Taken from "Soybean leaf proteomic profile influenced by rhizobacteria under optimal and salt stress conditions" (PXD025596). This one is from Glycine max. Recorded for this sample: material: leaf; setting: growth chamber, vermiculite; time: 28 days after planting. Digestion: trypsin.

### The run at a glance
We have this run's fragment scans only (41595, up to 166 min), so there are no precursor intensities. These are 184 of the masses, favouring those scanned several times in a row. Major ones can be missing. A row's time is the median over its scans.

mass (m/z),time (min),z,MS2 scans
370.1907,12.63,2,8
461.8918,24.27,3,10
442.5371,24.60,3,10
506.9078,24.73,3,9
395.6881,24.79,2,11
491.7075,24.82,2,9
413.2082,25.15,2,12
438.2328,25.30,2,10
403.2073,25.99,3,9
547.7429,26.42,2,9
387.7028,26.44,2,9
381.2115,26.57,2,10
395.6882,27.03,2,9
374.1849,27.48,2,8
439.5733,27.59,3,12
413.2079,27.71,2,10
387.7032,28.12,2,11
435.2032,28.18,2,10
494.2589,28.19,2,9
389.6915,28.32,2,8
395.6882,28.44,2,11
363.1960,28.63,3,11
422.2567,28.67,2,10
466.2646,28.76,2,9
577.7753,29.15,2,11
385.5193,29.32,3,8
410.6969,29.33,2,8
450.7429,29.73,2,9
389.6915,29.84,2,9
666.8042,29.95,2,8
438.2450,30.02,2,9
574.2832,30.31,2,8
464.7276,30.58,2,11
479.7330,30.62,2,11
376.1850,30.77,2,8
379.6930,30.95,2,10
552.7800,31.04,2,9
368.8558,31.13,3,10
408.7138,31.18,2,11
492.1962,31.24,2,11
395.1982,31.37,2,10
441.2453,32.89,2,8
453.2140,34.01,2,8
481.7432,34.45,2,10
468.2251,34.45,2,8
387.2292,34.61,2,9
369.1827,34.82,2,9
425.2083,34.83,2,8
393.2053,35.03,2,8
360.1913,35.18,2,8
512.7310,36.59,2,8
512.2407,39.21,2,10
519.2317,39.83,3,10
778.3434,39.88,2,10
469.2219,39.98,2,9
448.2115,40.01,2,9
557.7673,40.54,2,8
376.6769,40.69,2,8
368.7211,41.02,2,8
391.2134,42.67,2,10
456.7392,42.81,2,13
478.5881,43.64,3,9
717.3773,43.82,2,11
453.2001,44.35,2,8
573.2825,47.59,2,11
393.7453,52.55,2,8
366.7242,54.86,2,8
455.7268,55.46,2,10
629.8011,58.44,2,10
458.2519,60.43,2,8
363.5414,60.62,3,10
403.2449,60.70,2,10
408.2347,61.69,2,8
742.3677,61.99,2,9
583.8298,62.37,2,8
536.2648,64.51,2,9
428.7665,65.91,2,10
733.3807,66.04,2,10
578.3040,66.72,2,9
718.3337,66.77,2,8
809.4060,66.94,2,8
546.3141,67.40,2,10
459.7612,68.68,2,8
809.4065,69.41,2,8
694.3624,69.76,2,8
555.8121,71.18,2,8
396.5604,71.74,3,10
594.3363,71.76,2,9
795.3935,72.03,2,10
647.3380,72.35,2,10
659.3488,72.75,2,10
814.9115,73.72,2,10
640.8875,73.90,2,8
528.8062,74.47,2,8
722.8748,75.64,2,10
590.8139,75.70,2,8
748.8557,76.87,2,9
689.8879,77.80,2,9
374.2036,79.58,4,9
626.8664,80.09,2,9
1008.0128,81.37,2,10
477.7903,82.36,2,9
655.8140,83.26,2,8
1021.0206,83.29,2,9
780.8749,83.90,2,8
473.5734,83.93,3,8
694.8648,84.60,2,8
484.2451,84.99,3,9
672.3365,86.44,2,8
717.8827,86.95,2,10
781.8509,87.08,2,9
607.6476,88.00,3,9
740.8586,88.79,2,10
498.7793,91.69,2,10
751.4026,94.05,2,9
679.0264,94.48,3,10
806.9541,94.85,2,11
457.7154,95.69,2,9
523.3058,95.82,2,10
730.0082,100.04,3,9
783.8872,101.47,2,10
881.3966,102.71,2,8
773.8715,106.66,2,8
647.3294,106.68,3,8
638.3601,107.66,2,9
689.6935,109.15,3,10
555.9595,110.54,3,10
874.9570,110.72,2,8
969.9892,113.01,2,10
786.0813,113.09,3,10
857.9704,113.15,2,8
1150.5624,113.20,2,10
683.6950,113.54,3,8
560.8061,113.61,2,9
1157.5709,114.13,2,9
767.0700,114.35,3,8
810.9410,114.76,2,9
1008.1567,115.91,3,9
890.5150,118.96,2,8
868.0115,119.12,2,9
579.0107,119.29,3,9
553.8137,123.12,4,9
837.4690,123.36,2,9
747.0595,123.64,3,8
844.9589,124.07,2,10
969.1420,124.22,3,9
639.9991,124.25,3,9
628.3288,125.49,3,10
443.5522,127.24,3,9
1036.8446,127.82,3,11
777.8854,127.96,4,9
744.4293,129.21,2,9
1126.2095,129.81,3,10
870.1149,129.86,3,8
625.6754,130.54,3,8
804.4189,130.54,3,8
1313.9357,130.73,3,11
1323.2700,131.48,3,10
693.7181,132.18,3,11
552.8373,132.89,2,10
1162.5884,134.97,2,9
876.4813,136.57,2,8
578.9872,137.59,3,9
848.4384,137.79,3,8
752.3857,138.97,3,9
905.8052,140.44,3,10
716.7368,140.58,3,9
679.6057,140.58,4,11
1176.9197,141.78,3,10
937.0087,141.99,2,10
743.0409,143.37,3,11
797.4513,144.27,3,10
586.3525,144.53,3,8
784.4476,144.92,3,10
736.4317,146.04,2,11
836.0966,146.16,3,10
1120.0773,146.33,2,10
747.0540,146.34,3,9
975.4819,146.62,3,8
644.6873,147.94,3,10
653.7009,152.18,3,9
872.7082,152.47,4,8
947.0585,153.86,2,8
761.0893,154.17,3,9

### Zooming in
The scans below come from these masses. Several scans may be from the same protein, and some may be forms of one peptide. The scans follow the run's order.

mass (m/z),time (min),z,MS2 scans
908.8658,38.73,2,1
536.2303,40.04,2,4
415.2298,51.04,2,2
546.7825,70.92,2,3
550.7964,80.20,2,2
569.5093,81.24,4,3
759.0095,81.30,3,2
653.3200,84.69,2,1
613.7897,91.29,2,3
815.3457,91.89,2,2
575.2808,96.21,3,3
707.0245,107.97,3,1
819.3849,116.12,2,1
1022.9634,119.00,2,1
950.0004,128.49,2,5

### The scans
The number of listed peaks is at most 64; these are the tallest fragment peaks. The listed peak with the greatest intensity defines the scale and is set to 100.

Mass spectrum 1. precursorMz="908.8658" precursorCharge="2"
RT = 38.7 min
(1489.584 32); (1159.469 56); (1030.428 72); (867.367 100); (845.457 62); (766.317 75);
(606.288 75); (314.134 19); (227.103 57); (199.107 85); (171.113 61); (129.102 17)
Interpreted peaks: 606.288 [y7]; 766.317 [y8]; 867.367 [y9]; 1030.428 [y10]; 1159.469 [y11]; 1489.584 [y14]; 199.107 [b2]; 129.102 [y1-18]; 171.113 [a2]; 227.103 [int. PE]; 314.134 [int. PES]
Best candidate: TPESNEEYTC[Carbamidomethyl]GNSGGSK, probability 90%

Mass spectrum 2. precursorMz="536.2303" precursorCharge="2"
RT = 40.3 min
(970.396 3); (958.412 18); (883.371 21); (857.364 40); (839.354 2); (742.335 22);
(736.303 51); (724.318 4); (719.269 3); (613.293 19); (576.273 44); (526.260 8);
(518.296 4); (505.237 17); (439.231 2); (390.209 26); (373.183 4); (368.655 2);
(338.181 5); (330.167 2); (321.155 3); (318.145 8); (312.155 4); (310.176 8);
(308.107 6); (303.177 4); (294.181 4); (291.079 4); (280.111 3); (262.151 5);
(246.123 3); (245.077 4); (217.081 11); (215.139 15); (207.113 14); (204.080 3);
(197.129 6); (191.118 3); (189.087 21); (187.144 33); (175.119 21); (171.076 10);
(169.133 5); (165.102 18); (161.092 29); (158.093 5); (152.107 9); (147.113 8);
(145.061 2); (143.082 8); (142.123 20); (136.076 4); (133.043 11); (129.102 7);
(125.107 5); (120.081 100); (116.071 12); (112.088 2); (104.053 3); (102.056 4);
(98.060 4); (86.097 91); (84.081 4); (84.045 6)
Interpreted peaks: 175.119 [y1]; 262.151 [y2]; 390.209 [y3]; 505.237 [y4]; 576.273 [y5]; 736.303 [y6]; 368.655 [y6^2]; 883.371 [y7]; 970.396 [y8]; 189.087 [b2]; 158.093 [y1-17]; 373.183 [y3-17]; 171.076 [b2-18]; 318.145 [b3-18]; 161.092 [a2]; 280.111 [int. FC[Carbamidomethyl]-28]; 308.107 [int. FC[Carbamidomethyl]]; 84.045 [Q-17 immonium]; 112.088 [R-17 immonium]; 120.081 [F immonium]; 133.043 [C(cam) immonium]
Best candidate: TSFC[Carbamidomethyl]ADQSR, probability 99%
Likely interfering peptide: LTDESSTYR (2+, m/z 536.25): 215.139 [b2]; 330.167 [b3]; 338.181 [y2]; 439.231 [y3]; 526.260 [y4]; 613.293 [y5]; 742.335 [y6]; 857.364 [y7]; 958.412 [y8]

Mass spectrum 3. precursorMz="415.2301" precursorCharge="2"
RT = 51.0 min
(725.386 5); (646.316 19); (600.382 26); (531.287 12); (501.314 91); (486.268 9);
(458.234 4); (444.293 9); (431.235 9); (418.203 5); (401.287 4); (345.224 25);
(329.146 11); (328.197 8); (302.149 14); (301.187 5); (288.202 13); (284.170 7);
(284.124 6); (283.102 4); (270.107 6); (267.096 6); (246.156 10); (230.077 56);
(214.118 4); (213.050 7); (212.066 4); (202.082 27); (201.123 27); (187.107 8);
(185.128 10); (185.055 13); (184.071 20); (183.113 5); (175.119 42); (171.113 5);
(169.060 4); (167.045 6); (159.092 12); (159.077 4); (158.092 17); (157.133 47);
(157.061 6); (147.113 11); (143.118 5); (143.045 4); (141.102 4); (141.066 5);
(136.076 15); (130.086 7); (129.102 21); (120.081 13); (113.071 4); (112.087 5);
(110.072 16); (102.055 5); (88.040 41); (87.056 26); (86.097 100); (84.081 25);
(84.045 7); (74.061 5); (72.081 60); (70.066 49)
Interpreted peaks: 175.119 [y1]; 288.202 [y2]; 345.224 [y3]; 444.293 [y4]; 501.314 [y5]; 600.382 [y6]; 230.077 [b2]; 329.146 [b3]; 158.092 [y1-17]; 328.197 [y3-17]; 212.066 [b2-18]; 213.050 [b2-17]; 87.056 [a1]; 202.082 [a2]; 143.118 [int. GL-28]; 171.113 [int. GL]; 214.118 [int. GVG]; 72.081 [V immonium]; 86.097 [L/I immonium]; 88.040 [D immonium]; 112.087 [R-17 immonium]
Best candidate: NDVGVGLR, probability 99%

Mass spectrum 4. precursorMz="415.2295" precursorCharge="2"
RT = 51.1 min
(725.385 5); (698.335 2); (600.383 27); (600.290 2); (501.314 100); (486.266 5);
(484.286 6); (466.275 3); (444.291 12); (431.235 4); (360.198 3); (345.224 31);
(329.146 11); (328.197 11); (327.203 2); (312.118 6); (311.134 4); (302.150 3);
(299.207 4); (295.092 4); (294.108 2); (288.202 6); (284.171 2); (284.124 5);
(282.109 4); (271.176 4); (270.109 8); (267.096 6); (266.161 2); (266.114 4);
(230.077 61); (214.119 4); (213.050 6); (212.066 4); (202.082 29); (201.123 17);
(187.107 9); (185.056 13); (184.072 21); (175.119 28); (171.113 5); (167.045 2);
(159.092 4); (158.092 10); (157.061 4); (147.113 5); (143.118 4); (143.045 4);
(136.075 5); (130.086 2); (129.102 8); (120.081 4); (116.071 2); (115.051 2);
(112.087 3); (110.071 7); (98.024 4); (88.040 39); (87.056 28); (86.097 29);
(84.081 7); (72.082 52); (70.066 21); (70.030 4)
Same precursor as scan 3 and at about the same time. The peaks in common include scan 3's b2, b3, y1, y2, y3, y4, y5 and y6.
Interpreted peaks: 175.119 [y1]; 288.202 [y2]; 345.224 [y3]; 444.291 [y4]; 501.314 [y5]; 600.383 [y6]; 230.077 [b2]; 329.146 [b3]; 158.092 [y1-17]; 271.176 [y2-17]; 328.197 [y3-17]; 484.286 [y5-17]; 212.066 [b2-18]; 213.050 [b2-17]; 311.134 [b3-18]; 312.118 [b3-17]; 87.056 [a1]; 202.082 [a2]; 143.118 [int. GL-28]; 171.113 [int. GL]; 214.119 [int. GVG]; 327.203 [int. GVGL]; 72.082 [V immonium]; 86.097 [L/I immonium]; 88.040 [D immonium]; 112.087 [R-17 immonium]
Best candidate: NDVGVGLR, probability 99%

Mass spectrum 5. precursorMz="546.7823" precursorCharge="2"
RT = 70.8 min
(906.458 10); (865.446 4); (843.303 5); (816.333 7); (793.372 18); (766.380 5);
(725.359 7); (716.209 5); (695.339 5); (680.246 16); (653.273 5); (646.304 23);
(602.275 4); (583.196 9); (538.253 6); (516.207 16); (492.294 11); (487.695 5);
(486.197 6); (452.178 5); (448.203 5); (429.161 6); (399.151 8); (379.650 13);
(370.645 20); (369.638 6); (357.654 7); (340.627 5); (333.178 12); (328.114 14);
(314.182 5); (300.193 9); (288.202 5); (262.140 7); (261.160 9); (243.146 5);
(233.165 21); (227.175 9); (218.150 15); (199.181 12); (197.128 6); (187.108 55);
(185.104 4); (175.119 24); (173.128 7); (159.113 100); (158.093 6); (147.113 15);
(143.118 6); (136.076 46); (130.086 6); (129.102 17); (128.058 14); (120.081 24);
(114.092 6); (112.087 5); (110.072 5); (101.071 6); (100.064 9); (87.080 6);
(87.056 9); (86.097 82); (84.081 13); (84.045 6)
Interpreted peaks: 147.113 [y1]; 218.150 [y2]; 333.178 [y3]; 448.203 [y4]; 646.304 [y6]; 793.372 [y7]; 906.458 [y8]; 187.108 [b2]; 300.193 [b3]; 129.102 [y1-18]; 130.086 [y1-17]; 159.113 [a2]; 233.165 [int. LF-28]; 261.160 [int. LF]; 328.114 [int. PDD]; 399.151 [int. PDDA]; 429.161 [int. TPDD]; 84.081 [K-17 immonium]; 86.097 [L/I immonium]; 120.081 [F immonium]
Best candidate: SVLFTPDDAK, probability 99%

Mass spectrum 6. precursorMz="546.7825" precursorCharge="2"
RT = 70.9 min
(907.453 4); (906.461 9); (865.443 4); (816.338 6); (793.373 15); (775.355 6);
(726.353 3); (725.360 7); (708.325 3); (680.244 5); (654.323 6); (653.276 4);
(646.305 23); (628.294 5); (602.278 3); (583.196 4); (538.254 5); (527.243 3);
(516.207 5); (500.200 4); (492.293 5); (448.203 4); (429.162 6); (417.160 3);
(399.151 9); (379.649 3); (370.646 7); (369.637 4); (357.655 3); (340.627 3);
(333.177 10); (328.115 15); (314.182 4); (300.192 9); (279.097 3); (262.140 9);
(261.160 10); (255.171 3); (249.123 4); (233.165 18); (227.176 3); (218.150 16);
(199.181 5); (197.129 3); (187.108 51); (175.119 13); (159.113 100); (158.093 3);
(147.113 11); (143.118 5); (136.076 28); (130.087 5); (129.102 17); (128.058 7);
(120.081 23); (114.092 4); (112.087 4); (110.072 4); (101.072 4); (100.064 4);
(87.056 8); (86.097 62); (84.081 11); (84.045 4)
Same precursor as scan 5 and at about the same time. The peaks in common include scan 5's b3, y1, y2, y3, y4, y6, y7 and y8.
Interpreted peaks: 147.113 [y1]; 218.150 [y2]; 333.177 [y3]; 448.203 [y4]; 646.305 [y6]; 793.373 [y7]; 906.461 [y8]; 187.108 [b2]; 300.192 [b3]; 129.102 [y1-18]; 130.087 [y1-17]; 527.243 [y5-18]; 628.294 [y6-18]; 775.355 [y7-18]; 159.113 [a2]; 233.165 [int. LF-28]; 249.123 [int. FT]; 261.160 [int. LF]; 328.115 [int. PDD]; 399.151 [int. PDDA]; 429.162 [int. TPDD]; 84.081 [K-17 immonium]; 86.097 [L/I immonium]; 120.081 [F immonium]
Best candidate: SVLFTPDDAK, probability 99%

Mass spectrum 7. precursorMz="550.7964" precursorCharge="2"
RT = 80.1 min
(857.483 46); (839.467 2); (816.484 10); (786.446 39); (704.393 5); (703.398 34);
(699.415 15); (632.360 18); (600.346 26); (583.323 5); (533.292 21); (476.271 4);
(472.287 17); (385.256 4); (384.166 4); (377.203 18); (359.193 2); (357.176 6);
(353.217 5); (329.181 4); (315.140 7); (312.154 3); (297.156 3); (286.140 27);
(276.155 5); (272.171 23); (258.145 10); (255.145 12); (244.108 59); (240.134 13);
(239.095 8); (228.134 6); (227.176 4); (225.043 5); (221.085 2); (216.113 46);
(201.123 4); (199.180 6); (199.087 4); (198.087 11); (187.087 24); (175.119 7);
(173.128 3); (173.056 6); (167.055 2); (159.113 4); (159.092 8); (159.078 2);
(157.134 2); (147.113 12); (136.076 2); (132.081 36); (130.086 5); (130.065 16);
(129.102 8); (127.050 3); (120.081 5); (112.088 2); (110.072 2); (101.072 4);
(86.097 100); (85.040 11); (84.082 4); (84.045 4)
Interpreted peaks: 175.119 [y1]; 272.171 [y2]; 385.256 [y3]; 472.287 [y4]; 600.346 [y5]; 699.415 [y6]; 786.446 [y7]; 857.483 [y8]; 244.108 [b2]; 255.145 [y2-17]; 583.323 [y5-17]; 839.467 [y8-18]; 384.166 [b4-18]; 216.113 [a2]; 159.078 [int. AS]; 173.128 [int. SI-28]; 201.123 [int. SI]; 228.134 [int. VQ]; 240.134 [int. ASV-18]; 258.145 [int. ASV]; 329.181 [int. QSI]; 84.045 [Q-17 immonium]; 86.097 [L/I immonium]; 101.072 [Q immonium]; 112.088 [R-17 immonium]; 159.092 [W immonium]
Best candidate: GWASVQSIPR, probability 99%
Likely interfering peptide: GDLLAVGVTEK (2+, m/z 551.31): 147.113 [y1]; 173.056 [b2]; 276.155 [y2]; 286.140 [b3]; 377.203 [y3]; 476.271 [y4]; 533.292 [y5]; 632.360 [y6]; 703.398 [y7]; 816.484 [y8]

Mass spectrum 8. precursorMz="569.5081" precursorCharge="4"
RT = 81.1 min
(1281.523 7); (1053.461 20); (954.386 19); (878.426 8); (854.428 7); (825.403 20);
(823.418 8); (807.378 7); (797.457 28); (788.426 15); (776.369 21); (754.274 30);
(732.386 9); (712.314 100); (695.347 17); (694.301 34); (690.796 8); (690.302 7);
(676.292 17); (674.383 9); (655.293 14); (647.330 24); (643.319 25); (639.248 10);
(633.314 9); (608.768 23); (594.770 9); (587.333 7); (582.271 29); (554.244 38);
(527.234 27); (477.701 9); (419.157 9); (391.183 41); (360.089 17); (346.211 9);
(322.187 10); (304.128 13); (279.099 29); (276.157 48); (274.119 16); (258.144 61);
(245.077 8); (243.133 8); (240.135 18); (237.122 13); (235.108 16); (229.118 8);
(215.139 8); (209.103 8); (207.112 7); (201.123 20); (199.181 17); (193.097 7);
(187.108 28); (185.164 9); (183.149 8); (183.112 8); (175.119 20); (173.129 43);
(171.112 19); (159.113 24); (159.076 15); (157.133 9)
Interpreted peaks: 276.157 [y2]; 391.183 [y3]; 554.244 [y4]; 655.293 [y5]; 712.314 [y6]; 825.403 [y7]; 187.108 [b2]; 1053.461 [b9]; 527.234 [b9^2]; 608.768 [b10^2]; 690.302 [b11^2]; 258.144 [y2-18]; 694.301 [y6-18]; 878.426 [y8-18]; 159.113 [a2]; 159.076 [int. GT]; 171.112 [int. IG]; 173.129 [int. SL-28]; 183.112 [int. SL-18]; 201.123 [int. SL]; 207.112 [int. YA-28]; 229.118 [int. LD]; 235.108 [int. YA]; 245.077 [int. DE]; 279.099 [int. DY]
Best candidate: VSLDDDRHDYYAIGTYDEK, probability 65%; or VSLDDDRHDYYALGTYDEK, probability 30%

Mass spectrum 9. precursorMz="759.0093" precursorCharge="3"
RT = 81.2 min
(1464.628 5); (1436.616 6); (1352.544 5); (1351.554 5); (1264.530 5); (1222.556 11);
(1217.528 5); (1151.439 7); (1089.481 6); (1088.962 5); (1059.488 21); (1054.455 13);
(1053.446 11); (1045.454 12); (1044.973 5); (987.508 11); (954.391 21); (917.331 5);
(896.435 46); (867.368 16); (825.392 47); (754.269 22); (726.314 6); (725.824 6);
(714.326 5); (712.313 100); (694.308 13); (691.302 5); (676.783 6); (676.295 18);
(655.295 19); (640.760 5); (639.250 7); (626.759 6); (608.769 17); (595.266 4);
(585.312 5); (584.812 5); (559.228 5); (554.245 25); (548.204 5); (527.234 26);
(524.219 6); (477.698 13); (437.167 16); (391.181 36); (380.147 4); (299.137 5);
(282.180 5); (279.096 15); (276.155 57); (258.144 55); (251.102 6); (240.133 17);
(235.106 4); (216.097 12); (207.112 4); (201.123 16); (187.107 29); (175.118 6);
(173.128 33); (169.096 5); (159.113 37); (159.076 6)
Interpreted peaks: 276.155 [y2]; 391.181 [y3]; 554.245 [y4]; 655.295 [y5]; 712.313 [y6]; 825.392 [y7]; 896.435 [y8]; 1059.488 [y9]; 1222.556 [y10]; 1044.973 [y17^2]; 187.107 [b2]; 1053.446 [b9]; 527.234 [b9^2]; 608.769 [b10^2]; 725.824 [b12^2]; 258.144 [y2-18]; 694.308 [y6-18]; 169.096 [b2-18]; 282.180 [b3-18]; 159.113 [a2]; 159.076 [int. GT]; 173.128 [int. SL-28]; 201.123 [int. SL]; 207.112 [int. YA-28]; 235.106 [int. YA]; 251.102 [int. DY-28]; 279.096 [int. DY]; 380.147 [int. TYD]; 437.167 [int. GTYD]; 524.219 [int. DDRH]; 1054.455 [b9 13C]
Best candidate: VSLDDDRHDYYAIGTYDEK, probability 65%; or VSLDDDRHDYYALGTYDEK, probability 30%

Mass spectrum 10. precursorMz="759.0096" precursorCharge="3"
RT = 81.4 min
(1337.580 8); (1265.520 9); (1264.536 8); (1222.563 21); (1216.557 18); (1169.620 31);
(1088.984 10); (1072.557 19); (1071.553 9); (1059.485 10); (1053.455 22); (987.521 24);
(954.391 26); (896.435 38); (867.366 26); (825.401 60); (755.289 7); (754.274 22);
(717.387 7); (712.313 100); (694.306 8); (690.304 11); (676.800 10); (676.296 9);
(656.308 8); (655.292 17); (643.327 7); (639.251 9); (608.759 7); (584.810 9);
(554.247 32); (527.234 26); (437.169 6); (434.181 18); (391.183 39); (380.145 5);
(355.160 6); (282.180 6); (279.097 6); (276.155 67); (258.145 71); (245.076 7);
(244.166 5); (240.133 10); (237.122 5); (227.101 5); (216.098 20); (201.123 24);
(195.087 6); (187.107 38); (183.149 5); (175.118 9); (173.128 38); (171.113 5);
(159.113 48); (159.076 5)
Interpreted peaks: 276.155 [y2]; 391.183 [y3]; 554.247 [y4]; 655.292 [y5]; 712.313 [y6]; 825.401 [y7]; 896.435 [y8]; 1059.485 [y9]; 1222.563 [y10]; 1337.580 [y11]; 187.107 [b2]; 1053.455 [b9]; 527.234 [b9^2]; 608.759 [b10^2]; 690.304 [b11^2]; 258.145 [y2-18]; 694.306 [y6-18]; 282.180 [b3-18]; 159.113 [a2]; 159.076 [int. GT]; 171.113 [int. IG]; 173.128 [int. SL-28]; 201.123 [int. SL]; 245.076 [int. DE]; 279.097 [int. DY]; 380.145 [int. TYD]; 437.169 [int. GTYD]
Best candidate: VSLDDDRHDYYAIGTYDEK, probability 65%; or VSLDDDRHDYYALGTYDEK, probability 30%

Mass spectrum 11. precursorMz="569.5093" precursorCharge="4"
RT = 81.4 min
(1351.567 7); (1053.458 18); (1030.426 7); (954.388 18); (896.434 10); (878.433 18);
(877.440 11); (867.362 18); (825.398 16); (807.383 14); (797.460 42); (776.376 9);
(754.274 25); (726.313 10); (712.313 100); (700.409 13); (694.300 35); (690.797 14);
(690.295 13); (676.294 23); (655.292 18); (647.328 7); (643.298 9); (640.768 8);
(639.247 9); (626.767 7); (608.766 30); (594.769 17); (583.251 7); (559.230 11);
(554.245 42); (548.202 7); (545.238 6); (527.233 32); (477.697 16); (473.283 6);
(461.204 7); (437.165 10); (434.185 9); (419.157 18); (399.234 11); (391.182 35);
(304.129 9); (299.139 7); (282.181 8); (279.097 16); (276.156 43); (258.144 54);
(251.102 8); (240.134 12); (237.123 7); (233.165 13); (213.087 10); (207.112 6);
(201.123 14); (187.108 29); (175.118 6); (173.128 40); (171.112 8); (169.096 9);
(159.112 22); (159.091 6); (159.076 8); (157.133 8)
Interpreted peaks: 276.156 [y2]; 391.182 [y3]; 554.245 [y4]; 655.292 [y5]; 712.313 [y6]; 825.398 [y7]; 896.434 [y8]; 187.108 [b2]; 1053.458 [b9]; 527.233 [b9^2]; 608.766 [b10^2]; 690.295 [b11^2]; 258.144 [y2-18]; 694.300 [y6-18]; 807.383 [y7-18]; 169.096 [b2-18]; 282.181 [b3-18]; 461.204 [b8-17^2]; 159.112 [a2]; 159.076 [int. GT]; 171.112 [int. IG]; 173.128 [int. SL-28]; 201.123 [int. SL]; 251.102 [int. DY-28]; 279.097 [int. DY]; 437.165 [int. GTYD]; 690.797 [b11^2 13C]
Best candidate: VSLDDDRHDYYAIGTYDEK, probability 65%; or VSLDDDRHDYYALGTYDEK, probability 30%

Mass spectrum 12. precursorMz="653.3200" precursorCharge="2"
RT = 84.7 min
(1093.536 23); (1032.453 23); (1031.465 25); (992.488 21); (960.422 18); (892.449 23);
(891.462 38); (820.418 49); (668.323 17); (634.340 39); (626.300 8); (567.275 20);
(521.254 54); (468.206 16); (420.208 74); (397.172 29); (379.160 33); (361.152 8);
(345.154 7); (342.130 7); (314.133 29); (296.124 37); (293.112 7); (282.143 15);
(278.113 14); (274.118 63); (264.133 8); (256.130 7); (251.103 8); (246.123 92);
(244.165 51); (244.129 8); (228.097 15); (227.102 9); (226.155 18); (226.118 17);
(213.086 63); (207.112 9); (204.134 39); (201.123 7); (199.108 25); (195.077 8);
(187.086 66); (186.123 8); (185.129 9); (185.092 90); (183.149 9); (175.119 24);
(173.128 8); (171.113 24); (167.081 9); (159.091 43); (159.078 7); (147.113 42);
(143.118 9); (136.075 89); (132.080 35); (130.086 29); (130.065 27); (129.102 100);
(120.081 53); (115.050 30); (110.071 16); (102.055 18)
Interpreted peaks: 147.113 [y1]; 204.134 [y2]; 420.208 [y4]; 521.254 [y5]; 634.340 [y6]; 820.418 [y7]; 891.462 [y8]; 992.488 [y9]; 1093.536 [y10]; 213.086 [b2]; 314.133 [b3]; 129.102 [y1-18]; 130.086 [y1-17]; 186.123 [y2-18]; 195.077 [b2-18]; 296.124 [b3-18]; 397.172 [b4-18]; 468.206 [b5-18]; 185.092 [a2]; 102.055 [E immonium]; 159.091 [W immonium]
Best candidate: DPTTAWLTSEGK, probability 65%; or DPTTAWITSEGK, probability 30%

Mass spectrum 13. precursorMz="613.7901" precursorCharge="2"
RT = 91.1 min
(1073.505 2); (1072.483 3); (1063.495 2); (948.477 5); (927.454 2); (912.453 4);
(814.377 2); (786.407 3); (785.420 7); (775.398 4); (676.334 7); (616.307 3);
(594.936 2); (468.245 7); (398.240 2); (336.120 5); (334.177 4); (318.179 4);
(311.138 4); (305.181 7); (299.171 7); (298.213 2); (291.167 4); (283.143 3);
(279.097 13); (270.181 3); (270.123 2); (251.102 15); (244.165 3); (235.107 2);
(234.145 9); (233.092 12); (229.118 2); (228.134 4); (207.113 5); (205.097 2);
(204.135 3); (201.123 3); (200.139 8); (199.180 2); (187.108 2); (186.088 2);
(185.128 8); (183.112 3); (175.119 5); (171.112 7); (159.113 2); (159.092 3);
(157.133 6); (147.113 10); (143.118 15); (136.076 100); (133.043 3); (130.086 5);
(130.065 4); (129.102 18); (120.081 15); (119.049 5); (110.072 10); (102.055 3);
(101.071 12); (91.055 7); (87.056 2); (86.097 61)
Interpreted peaks: 147.113 [y1]; 234.145 [y2]; 305.181 [y3]; 468.245 [y4]; 785.420 [y7]; 948.477 [y8]; 279.097 [b2]; 129.102 [y1-18]; 130.086 [y1-17]; 251.102 [a2]; 143.118 [int. GI-28]; 171.112 [int. GI]; 207.113 [int. YA-28]; 235.107 [int. YA]; 283.143 [int. FY-28]; 311.138 [int. FY]; 318.179 [int. GIF]; 334.177 [int. YGI]; 336.120 [int. DYG]; 86.097 [L/I immonium]; 120.081 [F immonium]; 136.076 [Y immonium]
Best candidate: YDYGIFYASK, probability 99%

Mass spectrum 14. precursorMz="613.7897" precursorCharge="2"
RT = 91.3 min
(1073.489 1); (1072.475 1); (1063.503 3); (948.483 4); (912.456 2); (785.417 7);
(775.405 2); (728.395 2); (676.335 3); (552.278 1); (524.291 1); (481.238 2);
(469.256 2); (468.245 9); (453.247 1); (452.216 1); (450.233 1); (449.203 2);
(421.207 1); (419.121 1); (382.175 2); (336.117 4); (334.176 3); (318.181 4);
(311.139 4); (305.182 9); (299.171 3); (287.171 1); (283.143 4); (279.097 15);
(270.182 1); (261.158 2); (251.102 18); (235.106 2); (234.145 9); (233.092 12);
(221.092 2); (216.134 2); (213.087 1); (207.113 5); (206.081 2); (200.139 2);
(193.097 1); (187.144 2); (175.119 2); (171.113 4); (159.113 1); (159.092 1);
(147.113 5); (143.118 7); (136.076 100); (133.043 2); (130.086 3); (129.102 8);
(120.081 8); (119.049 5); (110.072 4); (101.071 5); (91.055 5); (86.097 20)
The same precursor as scan 13 and at about the same time. The peaks in common include that scan's b2, y1, y2, y3, y4, y7 and y8.
Interpreted peaks: 147.113 [y1]; 234.145 [y2]; 305.182 [y3]; 468.245 [y4]; 728.395 [y6]; 785.417 [y7]; 948.483 [y8]; 1063.503 [y9]; 279.097 [b2]; 129.102 [y1-18]; 130.086 [y1-17]; 216.134 [y2-18]; 287.171 [y3-18]; 450.233 [y4-18]; 251.102 [a2]; 143.118 [int. GI-28]; 171.113 [int. GI]; 193.097 [int. YG-28]; 207.113 [int. YA-28]; 221.092 [int. YG]; 235.106 [int. YA]; 261.158 [int. IF]; 283.143 [int. FY-28]; 311.139 [int. FY]; 318.181 [int. GIF]; 334.176 [int. YGI]; 336.117 [int. DYG]; 382.175 [int. FYA]; 449.203 [int. DYGI]; 86.097 [L/I immonium]; 120.081 [F immonium]; 136.076 [Y immonium]
Best candidate: YDYGIFYASK, probability 99%

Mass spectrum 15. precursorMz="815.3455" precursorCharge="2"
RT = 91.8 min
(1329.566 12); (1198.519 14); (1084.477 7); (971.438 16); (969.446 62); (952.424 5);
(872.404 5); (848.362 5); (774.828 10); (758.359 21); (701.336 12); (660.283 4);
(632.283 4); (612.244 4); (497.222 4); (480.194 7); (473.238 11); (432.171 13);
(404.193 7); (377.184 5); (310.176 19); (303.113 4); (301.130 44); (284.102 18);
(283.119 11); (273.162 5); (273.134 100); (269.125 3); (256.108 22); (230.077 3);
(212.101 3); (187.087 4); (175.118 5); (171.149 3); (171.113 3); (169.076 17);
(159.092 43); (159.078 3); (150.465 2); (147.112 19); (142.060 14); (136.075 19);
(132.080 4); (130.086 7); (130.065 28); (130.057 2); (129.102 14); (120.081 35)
Interpreted peaks: 147.112 [y1]; 310.176 [y2]; 473.238 [y3]; 701.336 [y5]; 758.359 [y6]; 872.404 [y7]; 969.446 [y8]; 1084.477 [y9]; 1198.519 [y10]; 1329.566 [y11]; 301.130 [b2]; 432.171 [b3]; 129.102 [y1-18]; 130.086 [y1-17]; 952.424 [y8-17]; 283.119 [b2-18]; 284.102 [b2-17]; 273.134 [a2]; 212.101 [int. PN]; 230.077 [int. ND]; 269.125 [int. PNG]; 497.222 [int. PNGPM]; 660.283 [int. PNGPMY]; 136.075 [Y immonium]; 159.092 [W immonium]
Best candidate: NWMNDPNGPMYYK, probability 99%

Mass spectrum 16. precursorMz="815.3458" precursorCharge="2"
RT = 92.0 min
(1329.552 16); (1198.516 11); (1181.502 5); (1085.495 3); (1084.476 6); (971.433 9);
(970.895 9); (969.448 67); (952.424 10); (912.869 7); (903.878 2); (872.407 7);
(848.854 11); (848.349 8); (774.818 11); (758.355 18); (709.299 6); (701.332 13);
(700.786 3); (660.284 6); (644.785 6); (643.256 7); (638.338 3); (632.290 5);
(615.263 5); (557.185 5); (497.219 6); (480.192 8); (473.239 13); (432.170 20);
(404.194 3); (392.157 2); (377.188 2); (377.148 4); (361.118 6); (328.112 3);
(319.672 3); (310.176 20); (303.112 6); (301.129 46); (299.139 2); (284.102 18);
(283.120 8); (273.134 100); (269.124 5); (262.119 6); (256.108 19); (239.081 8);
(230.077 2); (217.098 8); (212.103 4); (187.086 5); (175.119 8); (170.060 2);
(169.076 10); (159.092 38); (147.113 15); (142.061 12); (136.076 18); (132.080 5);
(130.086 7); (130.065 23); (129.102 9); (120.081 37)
The same precursor as scan 15 and at about the same time. Recurring here: that scan's y2, y3, y5, y6, y8, y9, y10 and y11.
Interpreted peaks: 147.113 [y1]; 310.176 [y2]; 473.239 [y3]; 701.332 [y5]; 758.355 [y6]; 969.448 [y8]; 1084.476 [y9]; 1198.516 [y10]; 1329.552 [y11]; 301.129 [b2]; 432.170 [b3]; 129.102 [y1-18]; 130.086 [y1-17]; 952.424 [y8-17]; 1181.502 [y10-17]; 283.120 [b2-18]; 284.102 [b2-17]; 273.134 [a2]; 212.103 [int. PN]; 230.077 [int. ND]; 269.124 [int. PNG]; 361.118 [int. MND]; 497.219 [int. PNGPM]; 660.284 [int. PNGPMY]; 136.076 [Y immonium]; 159.092 [W immonium]
Best candidate: NWMNDPNGPMYYK, probability 99%

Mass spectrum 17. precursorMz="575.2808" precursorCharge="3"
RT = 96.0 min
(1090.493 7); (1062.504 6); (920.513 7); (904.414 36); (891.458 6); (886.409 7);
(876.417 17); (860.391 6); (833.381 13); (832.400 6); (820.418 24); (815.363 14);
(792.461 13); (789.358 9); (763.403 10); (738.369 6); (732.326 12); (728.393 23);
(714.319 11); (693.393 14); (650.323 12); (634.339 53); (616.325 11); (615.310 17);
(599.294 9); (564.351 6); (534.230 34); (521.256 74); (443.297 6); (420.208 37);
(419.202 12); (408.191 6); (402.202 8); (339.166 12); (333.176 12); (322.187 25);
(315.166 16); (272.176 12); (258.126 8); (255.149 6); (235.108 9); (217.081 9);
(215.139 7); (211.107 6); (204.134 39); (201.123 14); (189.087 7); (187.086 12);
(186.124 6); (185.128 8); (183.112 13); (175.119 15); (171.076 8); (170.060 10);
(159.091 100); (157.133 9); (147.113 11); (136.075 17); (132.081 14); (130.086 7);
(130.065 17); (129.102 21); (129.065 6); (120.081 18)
Interpreted peaks: 147.113 [y1]; 204.134 [y2]; 333.176 [y3]; 420.208 [y4]; 521.256 [y5]; 634.339 [y6]; 820.418 [y7]; 891.458 [y8]; 419.202 [b3]; 534.230 [b4]; 732.326 [b6]; 833.381 [b7]; 904.414 [b8]; 1090.493 [b9]; 789.358 [b14^2]; 129.102 [y1-18]; 130.086 [y1-17]; 186.124 [y2-18]; 315.166 [y3-18]; 402.202 [y4-18]; 616.325 [y6-18]; 714.319 [b6-18]; 815.363 [b7-18]; 408.191 [b7-18^2]; 886.409 [b8-18]; 235.108 [a2]; 876.417 [a8]; 1062.504 [a9]; 171.076 [int. TS-18]; 189.087 [int. TS]; 215.139 [int. LT]; 217.081 [int. SE]; 120.081 [F immonium]; 159.091 [W immonium]
Best candidate: DFRDPTTAWLTSEGK, probability 65%; or DFRDPTTAWITSEGK, probability 30%

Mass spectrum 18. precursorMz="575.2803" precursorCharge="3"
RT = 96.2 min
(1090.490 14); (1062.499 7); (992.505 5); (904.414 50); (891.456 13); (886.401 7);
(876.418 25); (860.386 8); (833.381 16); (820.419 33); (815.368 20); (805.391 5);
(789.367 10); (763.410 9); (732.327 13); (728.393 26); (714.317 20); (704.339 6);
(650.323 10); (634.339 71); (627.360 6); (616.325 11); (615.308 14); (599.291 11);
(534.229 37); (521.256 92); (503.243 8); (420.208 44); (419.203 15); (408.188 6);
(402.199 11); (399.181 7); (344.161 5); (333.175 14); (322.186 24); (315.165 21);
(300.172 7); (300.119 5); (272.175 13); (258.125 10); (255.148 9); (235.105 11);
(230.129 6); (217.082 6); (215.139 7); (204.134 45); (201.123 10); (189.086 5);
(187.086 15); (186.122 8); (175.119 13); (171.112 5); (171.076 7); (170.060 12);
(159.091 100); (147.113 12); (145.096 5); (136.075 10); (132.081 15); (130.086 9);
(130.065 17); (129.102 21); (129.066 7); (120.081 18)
Interpreted peaks: 147.113 [y1]; 204.134 [y2]; 333.175 [y3]; 420.208 [y4]; 521.256 [y5]; 634.339 [y6]; 820.419 [y7]; 891.456 [y8]; 992.505 [y9]; 419.203 [b3]; 534.229 [b4]; 732.327 [b6]; 833.381 [b7]; 904.414 [b8]; 1090.490 [b9]; 789.367 [b14^2]; 129.102 [y1-18]; 130.086 [y1-17]; 186.122 [y2-18]; 315.165 [y3-18]; 402.199 [y4-18]; 503.243 [y5-18]; 616.325 [y6-18]; 714.317 [b6-18]; 815.368 [b7-18]; 408.188 [b7-18^2]; 886.401 [b8-18]; 235.105 [a2]; 704.339 [a6]; 876.418 [a8]; 1062.499 [a9]; 171.076 [int. TS-18]; 189.086 [int. TS]; 215.139 [int. LT]; 217.082 [int. SE]; 230.129 [int. AW-28]; 258.125 [int. AW]; 272.175 [int. WL-28]; 300.172 [int. WL]; 120.081 [F immonium]; 159.091 [W immonium]
Best candidate: DFRDPTTAWLTSEGK, probability 65%; or DFRDPTTAWITSEGK, probability 30%

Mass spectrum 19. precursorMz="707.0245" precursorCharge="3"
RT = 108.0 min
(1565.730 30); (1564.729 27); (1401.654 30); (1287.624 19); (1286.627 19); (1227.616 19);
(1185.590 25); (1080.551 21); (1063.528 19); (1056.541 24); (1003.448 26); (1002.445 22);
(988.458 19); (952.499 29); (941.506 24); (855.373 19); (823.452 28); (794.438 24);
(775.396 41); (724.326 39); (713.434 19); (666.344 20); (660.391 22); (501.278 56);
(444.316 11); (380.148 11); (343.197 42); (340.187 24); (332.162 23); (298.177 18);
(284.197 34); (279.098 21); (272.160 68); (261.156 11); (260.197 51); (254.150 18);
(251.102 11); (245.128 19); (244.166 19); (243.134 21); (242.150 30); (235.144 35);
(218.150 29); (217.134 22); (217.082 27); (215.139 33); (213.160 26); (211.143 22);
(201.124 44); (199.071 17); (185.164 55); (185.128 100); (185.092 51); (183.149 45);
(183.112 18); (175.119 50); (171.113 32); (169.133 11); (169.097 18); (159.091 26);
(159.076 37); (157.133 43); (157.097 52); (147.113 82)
Interpreted peaks: 147.113 [y1]; 260.197 [y2]; 666.344 [y5]; 794.438 [y6]; 941.506 [y7]; 1056.541 [y8]; 1185.590 [y9]; 1286.627 [y10]; 1401.654 [y11]; 1564.729 [y12]; 159.076 [b2]; 272.160 [b3]; 343.197 [b4]; 1063.528 [b10]; 254.150 [b3-18]; 244.166 [a3]; 242.150 [int. GIA]; 284.197 [int. ALV]; 380.148 [int. YDT]; 1287.624 [y10 13C]; 1565.730 [y12 13C]
Best candidate: TGIALVYDTEDFKNYELK, probability 99%

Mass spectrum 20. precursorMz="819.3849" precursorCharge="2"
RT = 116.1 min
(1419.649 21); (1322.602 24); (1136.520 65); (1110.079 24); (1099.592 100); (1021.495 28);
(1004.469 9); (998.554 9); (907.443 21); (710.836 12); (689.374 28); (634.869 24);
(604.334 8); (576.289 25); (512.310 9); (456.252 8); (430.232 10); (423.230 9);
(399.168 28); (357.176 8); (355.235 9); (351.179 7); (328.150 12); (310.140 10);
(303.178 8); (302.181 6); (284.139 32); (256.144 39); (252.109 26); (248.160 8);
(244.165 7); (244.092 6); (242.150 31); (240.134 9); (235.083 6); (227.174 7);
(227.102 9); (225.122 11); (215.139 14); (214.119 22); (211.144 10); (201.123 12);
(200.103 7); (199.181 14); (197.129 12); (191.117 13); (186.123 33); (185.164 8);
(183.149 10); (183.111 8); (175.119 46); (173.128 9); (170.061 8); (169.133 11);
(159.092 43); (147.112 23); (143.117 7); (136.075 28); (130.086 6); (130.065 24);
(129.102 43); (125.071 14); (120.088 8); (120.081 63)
Interpreted peaks: 175.119 [y1]; 303.178 [y2]; 576.289 [y4]; 689.374 [y5]; 907.443 [y7]; 1021.495 [y8]; 1136.520 [y9]; 1322.602 [y10]; 1419.649 [y11]; 1004.469 [y8-17]; 191.117 [a2]; 399.168 [int. PWD]; 120.081 [F immonium]; 159.092 [W immonium]
Best candidate: AFPWDNSMLSWQR, probability 90%

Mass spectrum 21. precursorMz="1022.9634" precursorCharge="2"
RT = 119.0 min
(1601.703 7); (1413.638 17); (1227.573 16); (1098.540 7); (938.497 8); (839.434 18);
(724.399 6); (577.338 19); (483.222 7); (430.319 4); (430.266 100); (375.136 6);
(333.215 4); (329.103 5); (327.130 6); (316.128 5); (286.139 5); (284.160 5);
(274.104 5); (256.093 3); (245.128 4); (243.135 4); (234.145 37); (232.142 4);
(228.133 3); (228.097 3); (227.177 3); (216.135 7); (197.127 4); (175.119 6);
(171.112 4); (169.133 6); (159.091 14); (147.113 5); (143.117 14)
Interpreted peaks: 147.113 [y1]; 234.145 [y2]; 333.215 [y3]; 430.266 [y4]; 577.338 [y5]; 724.399 [y6]; 839.434 [y7]; 938.497 [y8]; 1098.540 [y9]; 1227.573 [y10]; 1413.638 [y11]; 1601.703 [y13]; 171.112 [b2]; 286.139 [b3]; 216.135 [y2-18]; 483.222 [b6-18]; 143.117 [a2]; 169.133 [int. PV-28]; 197.127 [int. PV]; 245.128 [int. FP]; 256.093 [int. DGT-18]; 274.104 [int. DGT]; 284.160 [int. PVS]; 316.128 [int. WE]; 159.091 [W immonium]
Best candidate: AVDGTGMWEC[Carbamidomethyl]VDFFPVSK, probability 99%

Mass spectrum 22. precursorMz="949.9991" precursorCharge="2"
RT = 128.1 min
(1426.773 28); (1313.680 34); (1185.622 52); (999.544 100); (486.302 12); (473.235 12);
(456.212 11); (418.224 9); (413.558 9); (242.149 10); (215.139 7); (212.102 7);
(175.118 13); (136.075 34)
Interpreted peaks: 175.118 [y1]; 999.544 [y9]; 1185.622 [y10]; 1313.680 [y11]; 1426.773 [y12]; 473.235 [b5]; 456.212 [b5-17]; 242.149 [int. LQ]
Best candidate: TGSNLLQWPVAEVESLR, probability 60%; or TGSNLIQWPVAEVESLR, probability 30%

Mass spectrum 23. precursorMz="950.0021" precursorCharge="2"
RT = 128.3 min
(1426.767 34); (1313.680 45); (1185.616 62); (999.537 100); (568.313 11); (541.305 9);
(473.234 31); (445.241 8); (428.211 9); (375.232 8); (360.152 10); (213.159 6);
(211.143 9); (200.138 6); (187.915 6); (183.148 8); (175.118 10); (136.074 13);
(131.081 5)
Interpreted peaks: 175.118 [y1]; 375.232 [y3]; 999.537 [y9]; 1185.616 [y10]; 1313.680 [y11]; 1426.767 [y12]; 360.152 [b4]; 473.234 [b5]; 568.313 [b6-18]; 131.081 [a2]; 445.241 [a5]
Best candidate: TGSNLLQWPVAEVESLR, probability 60%; or TGSNLIQWPVAEVESLR, probability 30%

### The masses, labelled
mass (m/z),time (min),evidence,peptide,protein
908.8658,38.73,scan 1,TPESNEEYTC[Carbamidomethyl]GNSGGSK,Acid beta-fructofuranosidase (I1MUX8)
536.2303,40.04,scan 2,TSFC[Carbamidomethyl]ADQSR,Acid beta-fructofuranosidase (I1MUX8)
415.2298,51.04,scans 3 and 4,NDVGVGLR,Acid beta-fructofuranosidase (I1MUX8)
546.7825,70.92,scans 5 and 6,SVLFTPDDAK,Acid beta-fructofuranosidase (I1MUX8)
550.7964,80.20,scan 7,GWASVQSIPR,Acid beta-fructofuranosidase (I1MUX8)
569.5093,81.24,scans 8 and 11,VSLDDDRHDYYAIGTYDEK (I or L uncertain),Acid beta-fructofuranosidase (I1MUX8)
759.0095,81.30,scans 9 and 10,VSLDDDRHDYYAIGTYDEK (I or L uncertain),Acid beta-fructofuranosidase (I1MUX8)
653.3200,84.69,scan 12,DPTTAWLTSEGK (I or L uncertain),Acid beta-fructofuranosidase (I1MUX8)
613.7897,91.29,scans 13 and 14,YDYGIFYASK,Acid beta-fructofuranosidase (I1MUX8)
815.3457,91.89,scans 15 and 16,NWMNDPNGPMYYK,Acid beta-fructofuranosidase (I1MUX8)
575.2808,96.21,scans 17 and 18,DFRDPTTAWLTSEGK (I or L uncertain),Acid beta-fructofuranosidase (I1MUX8)
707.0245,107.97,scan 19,TGIALVYDTEDFKNYELK,a variant or close relative of Acid beta-fructofuranosidase (I1MUX8)
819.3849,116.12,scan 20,AFPWDNSMLSWQR,Acid beta-fructofuranosidase (I1MUX8)
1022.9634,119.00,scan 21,AVDGTGMWEC[Carbamidomethyl]VDFFPVSK,Acid beta-fructofuranosidase (I1MUX8)
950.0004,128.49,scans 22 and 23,TGSNLLQWPVAEVESLR (I or L uncertain),Acid beta-fructofuranosidase (I1MUX8)

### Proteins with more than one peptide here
- Scans 1, 2, 3, 4, 5, 6, 7, 8, 9, 10, 11, 12, 13, 14, 15, 16, 17, 18, 19, 20, 21, 22 and 23: 14 peptides of Acid beta-fructofuranosidase (LOC100799487, I1MUX8) or of its close relatives.